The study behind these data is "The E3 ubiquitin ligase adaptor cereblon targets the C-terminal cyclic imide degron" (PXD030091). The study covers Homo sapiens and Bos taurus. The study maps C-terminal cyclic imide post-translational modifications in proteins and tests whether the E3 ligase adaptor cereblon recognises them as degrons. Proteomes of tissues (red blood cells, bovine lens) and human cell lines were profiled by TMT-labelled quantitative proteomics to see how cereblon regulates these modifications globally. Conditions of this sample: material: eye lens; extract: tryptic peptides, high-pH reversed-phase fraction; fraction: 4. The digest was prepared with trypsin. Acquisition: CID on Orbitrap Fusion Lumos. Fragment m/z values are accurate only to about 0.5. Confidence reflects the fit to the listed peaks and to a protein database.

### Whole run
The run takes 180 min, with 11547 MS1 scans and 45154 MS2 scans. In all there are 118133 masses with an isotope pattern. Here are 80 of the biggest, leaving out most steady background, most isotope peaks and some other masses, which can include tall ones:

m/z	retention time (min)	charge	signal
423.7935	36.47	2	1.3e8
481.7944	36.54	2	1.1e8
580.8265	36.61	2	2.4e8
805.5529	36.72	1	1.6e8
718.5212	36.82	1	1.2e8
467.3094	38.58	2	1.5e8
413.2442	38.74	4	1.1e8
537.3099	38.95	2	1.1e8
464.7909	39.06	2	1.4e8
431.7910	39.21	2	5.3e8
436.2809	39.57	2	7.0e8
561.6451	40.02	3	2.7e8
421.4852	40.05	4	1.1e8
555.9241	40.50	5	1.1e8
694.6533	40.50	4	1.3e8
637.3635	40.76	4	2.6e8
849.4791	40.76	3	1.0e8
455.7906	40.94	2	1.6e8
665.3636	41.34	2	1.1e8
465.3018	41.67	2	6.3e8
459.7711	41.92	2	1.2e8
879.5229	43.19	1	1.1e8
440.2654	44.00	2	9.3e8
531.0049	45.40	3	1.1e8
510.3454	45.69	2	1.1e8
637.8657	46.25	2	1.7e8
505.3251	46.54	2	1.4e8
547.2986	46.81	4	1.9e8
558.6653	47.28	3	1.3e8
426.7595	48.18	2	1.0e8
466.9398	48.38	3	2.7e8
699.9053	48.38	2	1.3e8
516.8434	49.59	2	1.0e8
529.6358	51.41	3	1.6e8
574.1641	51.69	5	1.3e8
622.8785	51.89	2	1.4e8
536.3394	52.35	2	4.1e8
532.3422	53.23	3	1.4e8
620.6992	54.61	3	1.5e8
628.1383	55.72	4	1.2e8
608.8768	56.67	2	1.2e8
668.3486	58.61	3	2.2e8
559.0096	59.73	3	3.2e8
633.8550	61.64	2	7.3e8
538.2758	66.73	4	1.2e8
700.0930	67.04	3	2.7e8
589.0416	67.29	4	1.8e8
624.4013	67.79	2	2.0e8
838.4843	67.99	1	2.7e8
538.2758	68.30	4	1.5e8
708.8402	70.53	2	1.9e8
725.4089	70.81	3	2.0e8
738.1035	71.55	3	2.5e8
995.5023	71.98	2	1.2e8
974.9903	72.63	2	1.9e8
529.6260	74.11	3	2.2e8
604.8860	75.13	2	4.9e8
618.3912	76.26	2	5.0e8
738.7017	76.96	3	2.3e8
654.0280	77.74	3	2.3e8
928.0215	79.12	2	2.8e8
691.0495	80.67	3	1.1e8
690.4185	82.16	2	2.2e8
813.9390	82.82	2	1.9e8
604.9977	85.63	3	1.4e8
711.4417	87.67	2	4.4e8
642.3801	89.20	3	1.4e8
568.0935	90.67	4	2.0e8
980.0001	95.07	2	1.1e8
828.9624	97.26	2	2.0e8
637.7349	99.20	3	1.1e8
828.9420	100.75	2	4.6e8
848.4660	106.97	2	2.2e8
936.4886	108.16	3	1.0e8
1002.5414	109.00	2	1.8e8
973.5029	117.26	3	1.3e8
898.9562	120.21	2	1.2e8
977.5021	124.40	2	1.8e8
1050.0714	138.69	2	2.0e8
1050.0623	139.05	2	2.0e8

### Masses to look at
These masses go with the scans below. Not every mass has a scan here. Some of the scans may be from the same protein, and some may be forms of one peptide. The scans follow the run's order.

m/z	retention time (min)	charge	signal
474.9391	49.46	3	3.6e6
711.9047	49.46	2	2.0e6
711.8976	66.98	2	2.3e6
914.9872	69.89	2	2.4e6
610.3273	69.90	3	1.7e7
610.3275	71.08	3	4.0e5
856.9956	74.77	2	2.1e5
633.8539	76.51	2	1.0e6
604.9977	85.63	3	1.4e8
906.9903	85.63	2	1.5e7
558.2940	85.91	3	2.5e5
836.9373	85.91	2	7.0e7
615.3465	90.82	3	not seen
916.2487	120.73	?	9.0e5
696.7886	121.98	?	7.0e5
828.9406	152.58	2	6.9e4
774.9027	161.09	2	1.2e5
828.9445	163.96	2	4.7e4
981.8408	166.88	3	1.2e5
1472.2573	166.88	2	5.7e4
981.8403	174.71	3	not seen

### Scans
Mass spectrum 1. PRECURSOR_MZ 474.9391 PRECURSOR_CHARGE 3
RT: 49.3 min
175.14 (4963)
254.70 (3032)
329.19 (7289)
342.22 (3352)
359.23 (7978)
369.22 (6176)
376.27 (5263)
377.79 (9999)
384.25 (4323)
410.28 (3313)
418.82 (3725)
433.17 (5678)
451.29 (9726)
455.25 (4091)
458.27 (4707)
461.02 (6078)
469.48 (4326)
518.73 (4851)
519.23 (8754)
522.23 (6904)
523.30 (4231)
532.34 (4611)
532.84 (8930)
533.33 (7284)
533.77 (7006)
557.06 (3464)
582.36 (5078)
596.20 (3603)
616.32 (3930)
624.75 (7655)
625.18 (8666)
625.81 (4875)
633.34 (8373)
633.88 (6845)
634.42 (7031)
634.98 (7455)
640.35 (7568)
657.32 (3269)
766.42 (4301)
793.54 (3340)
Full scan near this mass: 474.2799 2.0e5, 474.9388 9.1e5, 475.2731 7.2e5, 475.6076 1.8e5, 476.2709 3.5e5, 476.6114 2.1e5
Best candidate: [TMT6plex]-RTLGPFYPSR (high, 99%)
Protein: Alpha-crystallin A chain (CRYAA, P02470)
Interpreted peaks: y1 = 175.14; y3 = 359.23; b5^2 = 377.79; b6^2 = 451.29; y9^2 = 519.23; y4 = 522.23; b7^2 = 532.84; b9^2 = 625.18; b4 = 657.32; y6 = 766.42

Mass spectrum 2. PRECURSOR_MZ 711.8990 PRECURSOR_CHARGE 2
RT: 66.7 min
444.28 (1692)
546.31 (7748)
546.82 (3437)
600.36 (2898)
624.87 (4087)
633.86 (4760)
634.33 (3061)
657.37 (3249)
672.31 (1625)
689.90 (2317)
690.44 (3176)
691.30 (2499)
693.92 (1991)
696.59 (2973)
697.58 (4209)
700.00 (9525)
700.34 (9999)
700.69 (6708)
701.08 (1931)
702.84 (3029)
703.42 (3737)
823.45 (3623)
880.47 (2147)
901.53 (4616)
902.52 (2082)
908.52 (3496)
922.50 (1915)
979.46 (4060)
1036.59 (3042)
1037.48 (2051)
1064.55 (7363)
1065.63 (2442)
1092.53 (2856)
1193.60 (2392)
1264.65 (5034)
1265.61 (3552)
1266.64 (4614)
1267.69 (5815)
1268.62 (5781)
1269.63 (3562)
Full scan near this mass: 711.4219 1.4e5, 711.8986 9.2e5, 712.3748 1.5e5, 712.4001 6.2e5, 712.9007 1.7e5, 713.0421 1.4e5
Best candidate: [TMT6plex]-RTLGPFYPSR (fairly high, 90%)
Protein: Alpha-crystallin A chain (CRYAA, P02470)
Interpreted peaks: b3 = 600.36; b4 = 657.37; parent-18^2 = 702.84; y7 = 823.45; b6 = 901.53; b6 13C = 902.52; b7 = 1064.55; b7 13C = 1065.63

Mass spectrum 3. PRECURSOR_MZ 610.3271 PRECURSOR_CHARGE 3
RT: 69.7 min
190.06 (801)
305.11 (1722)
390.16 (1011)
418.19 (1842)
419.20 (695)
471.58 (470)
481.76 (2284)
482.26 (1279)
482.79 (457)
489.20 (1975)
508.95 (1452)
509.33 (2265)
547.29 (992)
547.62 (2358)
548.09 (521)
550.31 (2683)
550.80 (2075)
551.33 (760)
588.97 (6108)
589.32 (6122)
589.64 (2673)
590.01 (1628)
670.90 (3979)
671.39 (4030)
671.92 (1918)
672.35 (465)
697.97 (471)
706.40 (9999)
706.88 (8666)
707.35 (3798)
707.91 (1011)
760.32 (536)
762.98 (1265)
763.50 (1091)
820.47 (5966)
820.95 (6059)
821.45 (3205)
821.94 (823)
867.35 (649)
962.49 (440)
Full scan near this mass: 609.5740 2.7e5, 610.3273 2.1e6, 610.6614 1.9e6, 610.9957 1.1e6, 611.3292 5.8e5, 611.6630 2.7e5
Best candidate: [Acetyl]-M[Oxidation]DIAIQHPWFK[TMT6plex]R (high, 99%)
Protein: Alpha-crystallin A chain (CRYAA, P02470)
Interpreted peaks: b1 = 190.06; b2 = 305.11; a3 = 390.16; b3 = 418.19; b3 13C = 419.20; y9^3 = 471.58; y5^2 = 481.76; b4 = 489.20; y10^3 = 509.33; y11^3 = 547.62; y6^2 = 550.31; y8^2 = 670.90; y9^2 = 706.40; y10^2 = 762.98; y11^2 = 820.95; b7 = 867.35; y5 = 962.49

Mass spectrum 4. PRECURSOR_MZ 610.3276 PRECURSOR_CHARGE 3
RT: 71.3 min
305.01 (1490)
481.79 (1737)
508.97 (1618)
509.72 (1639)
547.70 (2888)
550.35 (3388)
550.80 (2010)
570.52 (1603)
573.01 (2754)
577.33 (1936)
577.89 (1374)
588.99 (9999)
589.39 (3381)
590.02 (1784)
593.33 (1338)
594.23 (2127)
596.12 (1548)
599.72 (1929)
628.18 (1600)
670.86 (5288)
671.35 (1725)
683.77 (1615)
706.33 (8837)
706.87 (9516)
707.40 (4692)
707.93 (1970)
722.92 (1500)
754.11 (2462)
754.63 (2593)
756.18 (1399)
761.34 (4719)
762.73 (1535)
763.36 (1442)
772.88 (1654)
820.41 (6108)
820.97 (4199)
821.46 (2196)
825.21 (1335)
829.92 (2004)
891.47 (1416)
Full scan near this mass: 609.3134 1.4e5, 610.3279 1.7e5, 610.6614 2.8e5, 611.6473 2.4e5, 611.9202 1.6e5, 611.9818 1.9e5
The same precursor as scan 3, but 2 min later. The peaks in common include scan 3's b2, y5^2, y6^2, y8^2, y9^2 and y10^2.
Best candidate: [Acetyl]-M[Oxidation]DIAIQHPWFK[TMT6plex]R (high, 99%)
Protein: Alpha-crystallin A chain (CRYAA, P02470)
Interpreted peaks: b2 = 305.01; y5^2 = 481.79; y6^2 = 550.35; y8^2 = 670.86; y9^2 = 706.87; y10^2 = 763.36; y11^2 = 820.41

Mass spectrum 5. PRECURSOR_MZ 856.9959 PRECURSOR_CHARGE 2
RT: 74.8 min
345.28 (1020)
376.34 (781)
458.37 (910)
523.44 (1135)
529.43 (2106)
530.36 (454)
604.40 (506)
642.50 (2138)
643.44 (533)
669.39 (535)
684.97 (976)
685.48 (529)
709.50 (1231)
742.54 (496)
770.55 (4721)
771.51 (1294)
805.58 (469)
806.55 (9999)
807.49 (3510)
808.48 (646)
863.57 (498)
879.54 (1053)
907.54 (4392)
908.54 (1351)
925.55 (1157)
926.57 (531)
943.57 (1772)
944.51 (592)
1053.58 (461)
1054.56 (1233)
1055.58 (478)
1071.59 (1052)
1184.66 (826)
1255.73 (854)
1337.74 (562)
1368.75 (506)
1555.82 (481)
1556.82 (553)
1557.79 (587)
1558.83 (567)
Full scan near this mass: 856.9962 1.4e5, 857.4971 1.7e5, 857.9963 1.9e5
Best candidate: [TMT6plex]-DIAIQHPWFK[TMT6plex] (high, 99%)
Protein: Alpha-crystallin A chain (CRYAA, P02470)
Interpreted peaks: b1 = 345.28; y1 = 376.34; b2 = 458.37; y2 = 523.44; b3 = 529.43; b3 13C = 530.36; b4 = 642.50; b4 13C = 643.44; b9^2 = 669.39; y9^2 = 684.97; y3 = 709.50; a5 = 742.54; b5 = 770.55; b5 13C = 771.51; y4 = 806.55; y4 13C = 807.49; a6 = 879.54; b6 = 907.54; b6 13C = 908.54; y5-18 = 925.55; y5 = 943.57; y5 13C = 944.51; y6-18 = 1053.58; y6-17 = 1054.56; y6-17 13C = 1055.58; y6 = 1071.59; y7 = 1184.66; y8 = 1255.73; b9 = 1337.74; y9 = 1368.75

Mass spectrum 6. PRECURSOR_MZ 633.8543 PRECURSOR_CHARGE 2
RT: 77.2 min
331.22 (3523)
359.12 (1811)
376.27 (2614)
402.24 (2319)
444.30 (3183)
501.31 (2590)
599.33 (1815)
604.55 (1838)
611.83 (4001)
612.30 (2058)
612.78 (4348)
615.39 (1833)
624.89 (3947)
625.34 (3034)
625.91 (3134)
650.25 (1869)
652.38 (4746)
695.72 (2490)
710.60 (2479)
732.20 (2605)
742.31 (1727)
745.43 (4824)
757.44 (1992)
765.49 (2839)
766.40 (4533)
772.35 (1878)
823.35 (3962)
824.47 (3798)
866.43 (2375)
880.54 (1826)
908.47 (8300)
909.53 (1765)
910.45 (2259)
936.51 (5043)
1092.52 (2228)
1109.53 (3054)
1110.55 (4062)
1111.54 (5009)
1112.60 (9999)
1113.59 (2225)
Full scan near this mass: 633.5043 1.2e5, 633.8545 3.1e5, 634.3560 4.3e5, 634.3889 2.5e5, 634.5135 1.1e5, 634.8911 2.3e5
Against scan 2, the neutral mass is about 156.09 Da lighter. Recurring here: scan 2's y7. Moved by the same mass: that scan's b3 to 444.30 (b2 here), b4 to 501.31 (b3 here), b6 to 745.43 (b5 here), b7 to 908.47 (b6 here).
Best candidate: [TMT6plex]-TLGPFYPSR (high, 99%)
Protein: Alpha-crystallin A chain (CRYAA, P02470)
Interpreted peaks: b1 = 331.22; y3 = 359.12; b2 = 444.30; b3 = 501.31; parent-18^2 = 624.89; b5 = 745.43; y6 = 766.40; y7 = 823.35; a6 = 880.54; b6 = 908.47; b6 13C = 909.53; y8 = 936.51; b8 = 1092.52

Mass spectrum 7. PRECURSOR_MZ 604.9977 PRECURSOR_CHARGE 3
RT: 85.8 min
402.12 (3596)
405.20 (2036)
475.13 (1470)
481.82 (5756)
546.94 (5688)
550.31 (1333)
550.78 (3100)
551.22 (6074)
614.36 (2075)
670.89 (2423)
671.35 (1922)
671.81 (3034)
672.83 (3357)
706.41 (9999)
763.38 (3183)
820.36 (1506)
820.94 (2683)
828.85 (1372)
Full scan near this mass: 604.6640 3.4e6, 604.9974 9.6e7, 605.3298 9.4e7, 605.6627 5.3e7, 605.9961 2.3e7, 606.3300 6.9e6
Relative to scan 3, the neutral mass is about 15.99 Da lighter. Recurring here: scan 3's y5^2, y6^2, y8^2, y9^2, y10^2 and y11^2. Shifted by that mass: scan 3's b3 to 402.12.
Best candidate: [Acetyl]-MDIAIQHPWFK[TMT6plex]R (high, 99%)
Protein: Alpha-crystallin A chain (CRYAA, P02470)
Interpreted peaks: b3 = 402.12; b8^2 = 475.13; y5^2 = 481.82; y6^2 = 550.78; y7^2 = 614.36; y8^2 = 670.89; y9^2 = 706.41; y10^2 = 763.38; y11^2 = 820.94

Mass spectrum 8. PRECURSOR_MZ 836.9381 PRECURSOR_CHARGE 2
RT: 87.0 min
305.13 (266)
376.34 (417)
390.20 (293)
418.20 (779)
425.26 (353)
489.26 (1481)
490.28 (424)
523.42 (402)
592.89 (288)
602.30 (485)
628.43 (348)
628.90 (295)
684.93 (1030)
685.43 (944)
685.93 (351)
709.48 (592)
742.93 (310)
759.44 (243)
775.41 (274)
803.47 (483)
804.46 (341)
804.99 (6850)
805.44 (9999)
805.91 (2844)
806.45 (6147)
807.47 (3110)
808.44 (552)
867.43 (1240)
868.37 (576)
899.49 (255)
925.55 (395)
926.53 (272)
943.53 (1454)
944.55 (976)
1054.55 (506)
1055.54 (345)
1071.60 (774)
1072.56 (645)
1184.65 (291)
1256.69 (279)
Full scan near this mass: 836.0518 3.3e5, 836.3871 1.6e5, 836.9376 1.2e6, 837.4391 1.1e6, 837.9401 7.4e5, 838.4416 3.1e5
Against scan 3, this peptide measures about 156.10 Da lighter. Recurring here: that scan's b2, b3, b4 and b7. Moved by the same mass, divided by the ion's charge: scan 3's y8^2 to 592.89 (y7^2 here), y9^2 to 628.43 (y8^2 here), y10^2 to 684.93 (y9^2 here).
Best candidate: [Acetyl]-M[Oxidation]DIAIQHPWFK[TMT6plex] (high, 99%)
Protein: Alpha-crystallin A chain (CRYAA, P02470)
Interpreted peaks: b2 = 305.13; y1 = 376.34; a3 = 390.20; b3 = 418.20; b4 = 489.26; b4 13C = 490.28; y2 = 523.42; y7^2 = 592.89; b5 = 602.30; y8^2 = 628.43; y9^2 = 684.93; y3 = 709.48; b7 = 867.43; b7 13C = 868.37; y5-18 = 925.55; y5 = 943.53; y5 13C = 944.55; y6-17 = 1054.55; y6-17 13C = 1055.54; y6 = 1071.60; y6 13C = 1072.56; y7 = 1184.65

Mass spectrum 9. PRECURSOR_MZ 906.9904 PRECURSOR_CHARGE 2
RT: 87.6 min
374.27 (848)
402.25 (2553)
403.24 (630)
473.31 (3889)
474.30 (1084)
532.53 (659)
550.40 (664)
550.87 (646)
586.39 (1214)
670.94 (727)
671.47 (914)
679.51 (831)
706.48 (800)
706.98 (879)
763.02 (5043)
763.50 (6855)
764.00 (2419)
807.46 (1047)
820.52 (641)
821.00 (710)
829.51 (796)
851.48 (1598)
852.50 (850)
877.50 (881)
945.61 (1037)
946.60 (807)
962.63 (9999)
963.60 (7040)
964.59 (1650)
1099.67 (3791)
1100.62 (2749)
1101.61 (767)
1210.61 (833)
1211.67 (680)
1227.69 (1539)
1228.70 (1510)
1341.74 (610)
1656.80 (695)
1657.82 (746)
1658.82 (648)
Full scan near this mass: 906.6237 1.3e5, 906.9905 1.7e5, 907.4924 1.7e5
Same neutral mass as scan 7, in a different charge state, but 2 min later. Recurring here: scan 7's b3, y6^2, y8^2, y9^2, y10^2 and y11^2.
Best candidate: [Acetyl]-MDIAIQHPWFK[TMT6plex]R (high, 99%)
Protein: Alpha-crystallin A chain (CRYAA, P02470)
Interpreted peaks: a3 = 374.27; b3 = 402.25; b3 13C = 403.24; b4 = 473.31; b4 13C = 474.30; y2 = 532.53; y6^2 = 550.40; b5 = 586.39; y8^2 = 670.94; y3 = 679.51; y9^2 = 706.48; y10^2 = 763.02; y11^2 = 820.52; b7 = 851.48; b7 13C = 852.50; y5-17 = 945.61; y5 = 962.63; y5 13C = 963.60; y6 = 1099.67; y6 13C = 1100.62; y7 = 1227.69

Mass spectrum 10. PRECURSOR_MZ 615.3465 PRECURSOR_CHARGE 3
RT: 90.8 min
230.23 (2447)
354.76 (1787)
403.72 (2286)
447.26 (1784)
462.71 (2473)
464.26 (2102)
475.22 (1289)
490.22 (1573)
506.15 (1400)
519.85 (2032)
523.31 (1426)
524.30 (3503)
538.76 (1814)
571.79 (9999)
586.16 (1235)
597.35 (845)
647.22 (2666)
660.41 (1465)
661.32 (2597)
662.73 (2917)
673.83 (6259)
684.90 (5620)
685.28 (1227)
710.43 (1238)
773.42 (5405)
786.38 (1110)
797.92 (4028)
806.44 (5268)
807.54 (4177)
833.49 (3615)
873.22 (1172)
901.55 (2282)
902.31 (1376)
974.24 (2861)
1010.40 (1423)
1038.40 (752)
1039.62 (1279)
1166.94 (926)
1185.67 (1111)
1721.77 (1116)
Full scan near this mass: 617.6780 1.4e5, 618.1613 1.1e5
Compared with scan 5, the neutral mass is about 131.04 Da heavier. The peaks in common include that scan's y2, y4 and y9^2. Moved by the same mass: scan 5's b3 to 660.41 (b4 here), b4 to 773.42 (b5 here), b5 to 901.55 (b6 here), b6 to 1038.40 (b7 here).
Best candidate: [TMT6plex]-MDIAIQHPWFK[TMT6plex] (high, 99%)
Protein: Alpha-crystallin A chain (CRYAA, P02470)
Interpreted peaks: y4^2 = 403.72; b7^2 = 519.85; y2 = 523.31; b4 = 660.41; b9^2 = 661.32; y9^2 = 684.90; b5 = 773.42; y4 = 806.44; b6 = 901.55; b7 = 1038.40

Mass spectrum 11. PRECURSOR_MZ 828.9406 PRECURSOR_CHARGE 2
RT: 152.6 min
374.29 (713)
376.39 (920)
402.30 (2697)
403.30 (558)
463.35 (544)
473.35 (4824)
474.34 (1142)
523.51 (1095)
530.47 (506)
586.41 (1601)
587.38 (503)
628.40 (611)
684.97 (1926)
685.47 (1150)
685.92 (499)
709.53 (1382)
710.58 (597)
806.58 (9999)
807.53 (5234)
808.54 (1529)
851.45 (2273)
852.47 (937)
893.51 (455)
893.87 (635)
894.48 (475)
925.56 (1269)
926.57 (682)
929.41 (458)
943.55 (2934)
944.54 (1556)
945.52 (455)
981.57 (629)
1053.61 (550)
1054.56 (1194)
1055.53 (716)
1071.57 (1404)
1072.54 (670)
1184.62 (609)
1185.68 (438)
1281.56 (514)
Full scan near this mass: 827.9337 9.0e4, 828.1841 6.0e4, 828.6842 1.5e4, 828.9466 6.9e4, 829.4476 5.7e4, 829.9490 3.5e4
Against scan 8, the neutral mass is about 15.99 Da lighter. Shared peaks include that scan's y1, y2, y3, y5, y6, y8^2 and y9^2. Moved by the same mass: scan 8's b3 to 402.30, b4 to 473.35, b5 to 586.41, b7 to 851.45.
Best candidate: [Acetyl]-MDIAIQHPWFK[TMT6plex] (high, 99%)
Protein: Alpha-crystallin A chain (CRYAA, P02470)
Interpreted peaks: a3 = 374.29; y1 = 376.39; b3 = 402.30; b3 13C = 403.30; b4 = 473.35; b4 13C = 474.34; y2 = 523.51; b5 = 586.41; b5 13C = 587.38; y8^2 = 628.40; y9^2 = 684.97; y3 = 709.53; y3 13C = 710.58; y4 = 806.58; y4 13C = 807.53; b7 = 851.45; b7 13C = 852.47; y5 = 943.55; y5 13C = 944.54; y6-18 = 1053.61; y6 = 1071.57; y6 13C = 1072.54

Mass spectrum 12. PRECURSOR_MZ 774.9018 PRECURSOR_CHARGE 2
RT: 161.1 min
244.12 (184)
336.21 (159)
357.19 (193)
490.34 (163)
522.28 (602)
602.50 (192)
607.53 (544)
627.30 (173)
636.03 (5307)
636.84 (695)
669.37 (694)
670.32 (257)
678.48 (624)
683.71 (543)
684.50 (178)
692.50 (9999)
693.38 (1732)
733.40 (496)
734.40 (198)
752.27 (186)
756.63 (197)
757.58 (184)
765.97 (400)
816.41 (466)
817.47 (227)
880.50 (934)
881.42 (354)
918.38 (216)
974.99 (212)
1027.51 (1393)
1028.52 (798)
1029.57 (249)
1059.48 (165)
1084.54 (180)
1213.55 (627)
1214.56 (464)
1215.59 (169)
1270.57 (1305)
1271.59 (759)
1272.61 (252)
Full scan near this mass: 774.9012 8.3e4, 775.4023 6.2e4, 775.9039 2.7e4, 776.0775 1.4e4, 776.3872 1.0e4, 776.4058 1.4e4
Best candidate: [TMT6plex]-LFDQFFGEGLF (high, 99%)
Protein: Alpha-crystallin A chain (CRYAA, P02470)
Interpreted peaks: y3 = 336.21; b2 = 490.34; y5 = 522.28; y6 = 669.37; y6 13C = 670.32; b4 = 733.40; b4 13C = 734.40; parent-18^2 = 765.97; y7 = 816.41; y7 13C = 817.47; b5 = 880.50; b5 13C = 881.42; b6 = 1027.51; b6 13C = 1028.52; b7 = 1084.54; b8 = 1213.55; b8 13C = 1214.56; b9 = 1270.57; b9 13C = 1271.59

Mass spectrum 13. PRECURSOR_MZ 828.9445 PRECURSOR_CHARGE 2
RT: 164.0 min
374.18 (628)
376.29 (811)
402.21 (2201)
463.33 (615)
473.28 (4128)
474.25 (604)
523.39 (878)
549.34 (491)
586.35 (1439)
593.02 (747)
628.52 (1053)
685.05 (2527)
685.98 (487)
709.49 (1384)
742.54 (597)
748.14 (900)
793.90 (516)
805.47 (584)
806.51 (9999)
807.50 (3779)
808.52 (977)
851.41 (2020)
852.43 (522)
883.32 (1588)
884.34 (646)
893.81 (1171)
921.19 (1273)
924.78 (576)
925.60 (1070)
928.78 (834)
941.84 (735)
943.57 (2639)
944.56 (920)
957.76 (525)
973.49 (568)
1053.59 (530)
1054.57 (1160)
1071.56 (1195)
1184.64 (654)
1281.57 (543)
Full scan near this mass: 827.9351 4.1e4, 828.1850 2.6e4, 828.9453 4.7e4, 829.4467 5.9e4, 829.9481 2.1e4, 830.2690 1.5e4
The same precursor as scan 11, but 11 min later. Shared peaks include scan 11's y1, y2, y3, y4, y5, y6, y8^2 and y9^2.
Best candidate: [Acetyl]-MDIAIQHPWFK[TMT6plex] (high, 99%)
Protein: Alpha-crystallin A chain (CRYAA, P02470)
Interpreted peaks: a3 = 374.18; y1 = 376.29; b3 = 402.21; b4 = 473.28; b4 13C = 474.25; y2 = 523.39; b5 = 586.35; y7^2 = 593.02; y8^2 = 628.52; y9^2 = 685.05; y3 = 709.49; y10^2 = 742.54; y4 = 806.51; y4 13C = 807.50; b7 = 851.41; b7 13C = 852.43; y5-18 = 925.60; y5 = 943.57; y5 13C = 944.56; y6-18 = 1053.59; y6-17 = 1054.57; y6 = 1071.56; y7 = 1184.64; b10 = 1281.57

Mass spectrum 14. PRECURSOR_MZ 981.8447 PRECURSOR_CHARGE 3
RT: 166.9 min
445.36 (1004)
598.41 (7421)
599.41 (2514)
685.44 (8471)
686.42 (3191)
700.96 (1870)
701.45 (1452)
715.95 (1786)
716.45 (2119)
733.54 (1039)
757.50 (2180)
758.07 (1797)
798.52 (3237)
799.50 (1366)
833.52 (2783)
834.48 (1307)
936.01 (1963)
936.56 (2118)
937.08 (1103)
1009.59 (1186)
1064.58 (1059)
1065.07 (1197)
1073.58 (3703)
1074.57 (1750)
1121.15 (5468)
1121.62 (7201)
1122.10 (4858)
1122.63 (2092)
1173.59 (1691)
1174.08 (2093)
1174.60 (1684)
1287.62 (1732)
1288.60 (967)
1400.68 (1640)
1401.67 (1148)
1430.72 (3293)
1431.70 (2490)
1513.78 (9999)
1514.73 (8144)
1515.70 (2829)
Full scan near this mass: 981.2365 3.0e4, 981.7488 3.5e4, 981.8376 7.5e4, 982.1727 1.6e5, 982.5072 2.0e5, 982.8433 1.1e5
Best candidate: [TMT6plex]-FGEGLFEYDLLPFLSSTISPYYR (fairly high, 90%)
Protein: Alpha-crystallin A chain (CRYAA, P02470)
Interpreted peaks: y4 = 598.41; y4 13C = 599.41; y5 = 685.44; y5 13C = 686.42; b10^2 = 700.96; y12^2 = 715.95; b5 = 733.54; b11^2 = 757.50; y6 = 798.52; y6 13C = 799.50; b14^2 = 936.01; b7 = 1009.59; b17-18^2 = 1064.58; y9 = 1073.58; y9 13C = 1074.57; b18-18^2 = 1121.15; b19^2 = 1174.08; b9 = 1287.62; b9 13C = 1288.60; b10 = 1400.68; b10 13C = 1401.67; y12 = 1430.72; y12 13C = 1431.70; b11 = 1513.78; b11 13C = 1514.73

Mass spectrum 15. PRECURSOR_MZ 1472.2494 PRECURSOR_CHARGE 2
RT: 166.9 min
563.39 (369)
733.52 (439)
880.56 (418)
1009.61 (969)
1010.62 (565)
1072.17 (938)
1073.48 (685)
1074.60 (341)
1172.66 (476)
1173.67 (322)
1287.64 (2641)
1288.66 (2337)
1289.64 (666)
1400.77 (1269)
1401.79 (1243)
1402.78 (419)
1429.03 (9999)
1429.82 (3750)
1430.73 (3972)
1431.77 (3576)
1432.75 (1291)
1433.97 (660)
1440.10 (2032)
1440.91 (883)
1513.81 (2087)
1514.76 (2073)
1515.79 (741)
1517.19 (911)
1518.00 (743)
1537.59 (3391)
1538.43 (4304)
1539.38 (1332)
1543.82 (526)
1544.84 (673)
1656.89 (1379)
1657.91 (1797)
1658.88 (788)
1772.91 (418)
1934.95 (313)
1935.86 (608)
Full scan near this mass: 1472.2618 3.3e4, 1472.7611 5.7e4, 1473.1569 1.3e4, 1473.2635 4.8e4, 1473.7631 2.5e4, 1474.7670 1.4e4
The same neutral mass as scan 14, at another charge and at about the same time. Shared peaks include scan 14's b5, b7, b9, b10, b11, y9 and y12.
Best candidate: [TMT6plex]-FGEGLFEYDLLPFLSSTISPYYR (fairly high, 90%)
Protein: Alpha-crystallin A chain (CRYAA, P02470)
Interpreted peaks: b3 = 563.39; b5 = 733.52; b6 = 880.56; b7 = 1009.61; b7 13C = 1010.62; y9 = 1073.48; y9 13C = 1074.60; b8 = 1172.66; b8 13C = 1173.67; b9 = 1287.64; b9 13C = 1288.66; b10 = 1400.77; b10 13C = 1401.79; y12 = 1430.73; y12 13C = 1431.77; b11 = 1513.81; b11 13C = 1514.76; y13 = 1543.82; y14 = 1656.89; y16 = 1934.95

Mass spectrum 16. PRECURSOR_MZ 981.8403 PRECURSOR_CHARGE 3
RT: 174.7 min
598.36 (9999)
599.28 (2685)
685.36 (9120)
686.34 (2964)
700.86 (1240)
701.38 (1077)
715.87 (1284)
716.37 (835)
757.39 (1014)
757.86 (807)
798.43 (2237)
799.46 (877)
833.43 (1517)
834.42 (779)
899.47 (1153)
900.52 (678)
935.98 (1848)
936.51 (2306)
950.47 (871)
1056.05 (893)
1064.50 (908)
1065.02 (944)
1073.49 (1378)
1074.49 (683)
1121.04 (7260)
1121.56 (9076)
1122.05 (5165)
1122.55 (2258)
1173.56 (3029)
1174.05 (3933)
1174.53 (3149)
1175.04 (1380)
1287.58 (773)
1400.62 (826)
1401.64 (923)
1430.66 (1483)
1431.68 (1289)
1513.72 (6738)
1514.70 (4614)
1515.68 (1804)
The same precursor as scan 14, but 8 min later. Recurring here: scan 14's b14^2, b19^2, y4, y5, y6, y9, y12 and y12^2.
Best candidate: [TMT6plex]-FGEGLFEYDLLPFLSSTISPYYR (fairly high, 90%)
Protein: Alpha-crystallin A chain (CRYAA, P02470)
Interpreted peaks: y4 = 598.36; y4 13C = 599.28; y5 = 685.36; y5 13C = 686.34; b10^2 = 700.86; y12^2 = 715.87; b11^2 = 757.39; y6 = 798.43; y6 13C = 799.46; y7 = 899.47; y7 13C = 900.52; b14^2 = 935.98; b17-18^2 = 1064.50; y9 = 1073.49; y9 13C = 1074.49; b18-18^2 = 1121.04; b19^2 = 1174.05; b9 = 1287.58; b10 = 1400.62; y12 = 1430.66; y12 13C = 1431.68; b11 = 1513.72; b11 13C = 1514.70

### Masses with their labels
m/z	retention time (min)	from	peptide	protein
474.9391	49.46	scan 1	[TMT6plex]-RTLGPFYPSR	CRYAA
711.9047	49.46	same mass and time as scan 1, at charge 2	[TMT6plex]-RTLGPFYPSR	CRYAA
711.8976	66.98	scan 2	[TMT6plex]-RTLGPFYPSR	CRYAA
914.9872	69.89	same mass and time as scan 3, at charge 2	[Acetyl]-M[Oxidation]DIAIQHPWFK[TMT6plex]R	CRYAA
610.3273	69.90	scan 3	[Acetyl]-M[Oxidation]DIAIQHPWFK[TMT6plex]R	CRYAA
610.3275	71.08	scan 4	[Acetyl]-M[Oxidation]DIAIQHPWFK[TMT6plex]R	CRYAA
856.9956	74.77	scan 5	[TMT6plex]-DIAIQHPWFK[TMT6plex]	CRYAA
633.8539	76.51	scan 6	[TMT6plex]-TLGPFYPSR	CRYAA
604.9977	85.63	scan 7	[Acetyl]-MDIAIQHPWFK[TMT6plex]R	CRYAA
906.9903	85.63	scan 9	[Acetyl]-MDIAIQHPWFK[TMT6plex]R	CRYAA
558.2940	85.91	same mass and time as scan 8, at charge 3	[Acetyl]-M[Oxidation]DIAIQHPWFK[TMT6plex]	CRYAA
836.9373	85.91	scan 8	[Acetyl]-M[Oxidation]DIAIQHPWFK[TMT6plex]	CRYAA
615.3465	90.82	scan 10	[TMT6plex]-MDIAIQHPWFK[TMT6plex]	CRYAA
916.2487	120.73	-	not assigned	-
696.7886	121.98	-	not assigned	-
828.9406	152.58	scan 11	[Acetyl]-MDIAIQHPWFK[TMT6plex]	CRYAA
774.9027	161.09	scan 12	[TMT6plex]-LFDQFFGEGLF	CRYAA
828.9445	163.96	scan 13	[Acetyl]-MDIAIQHPWFK[TMT6plex]	CRYAA
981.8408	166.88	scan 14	[TMT6plex]-FGEGLFEYDLLPFLSSTISPYYR	CRYAA
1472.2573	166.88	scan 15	[TMT6plex]-FGEGLFEYDLLPFLSSTISPYYR	CRYAA
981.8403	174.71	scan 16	[TMT6plex]-FGEGLFEYDLLPFLSSTISPYYR	CRYAA

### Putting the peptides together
- Scans 1, 2, 3, 4, 5, 6, 7, 8, 9, 10, 11, 12, 13, 14, 15 and 16: 7 peptides of Alpha-crystallin A chain (CRYAA, P02470). These scans cover residues 1-49 of its 173 residues.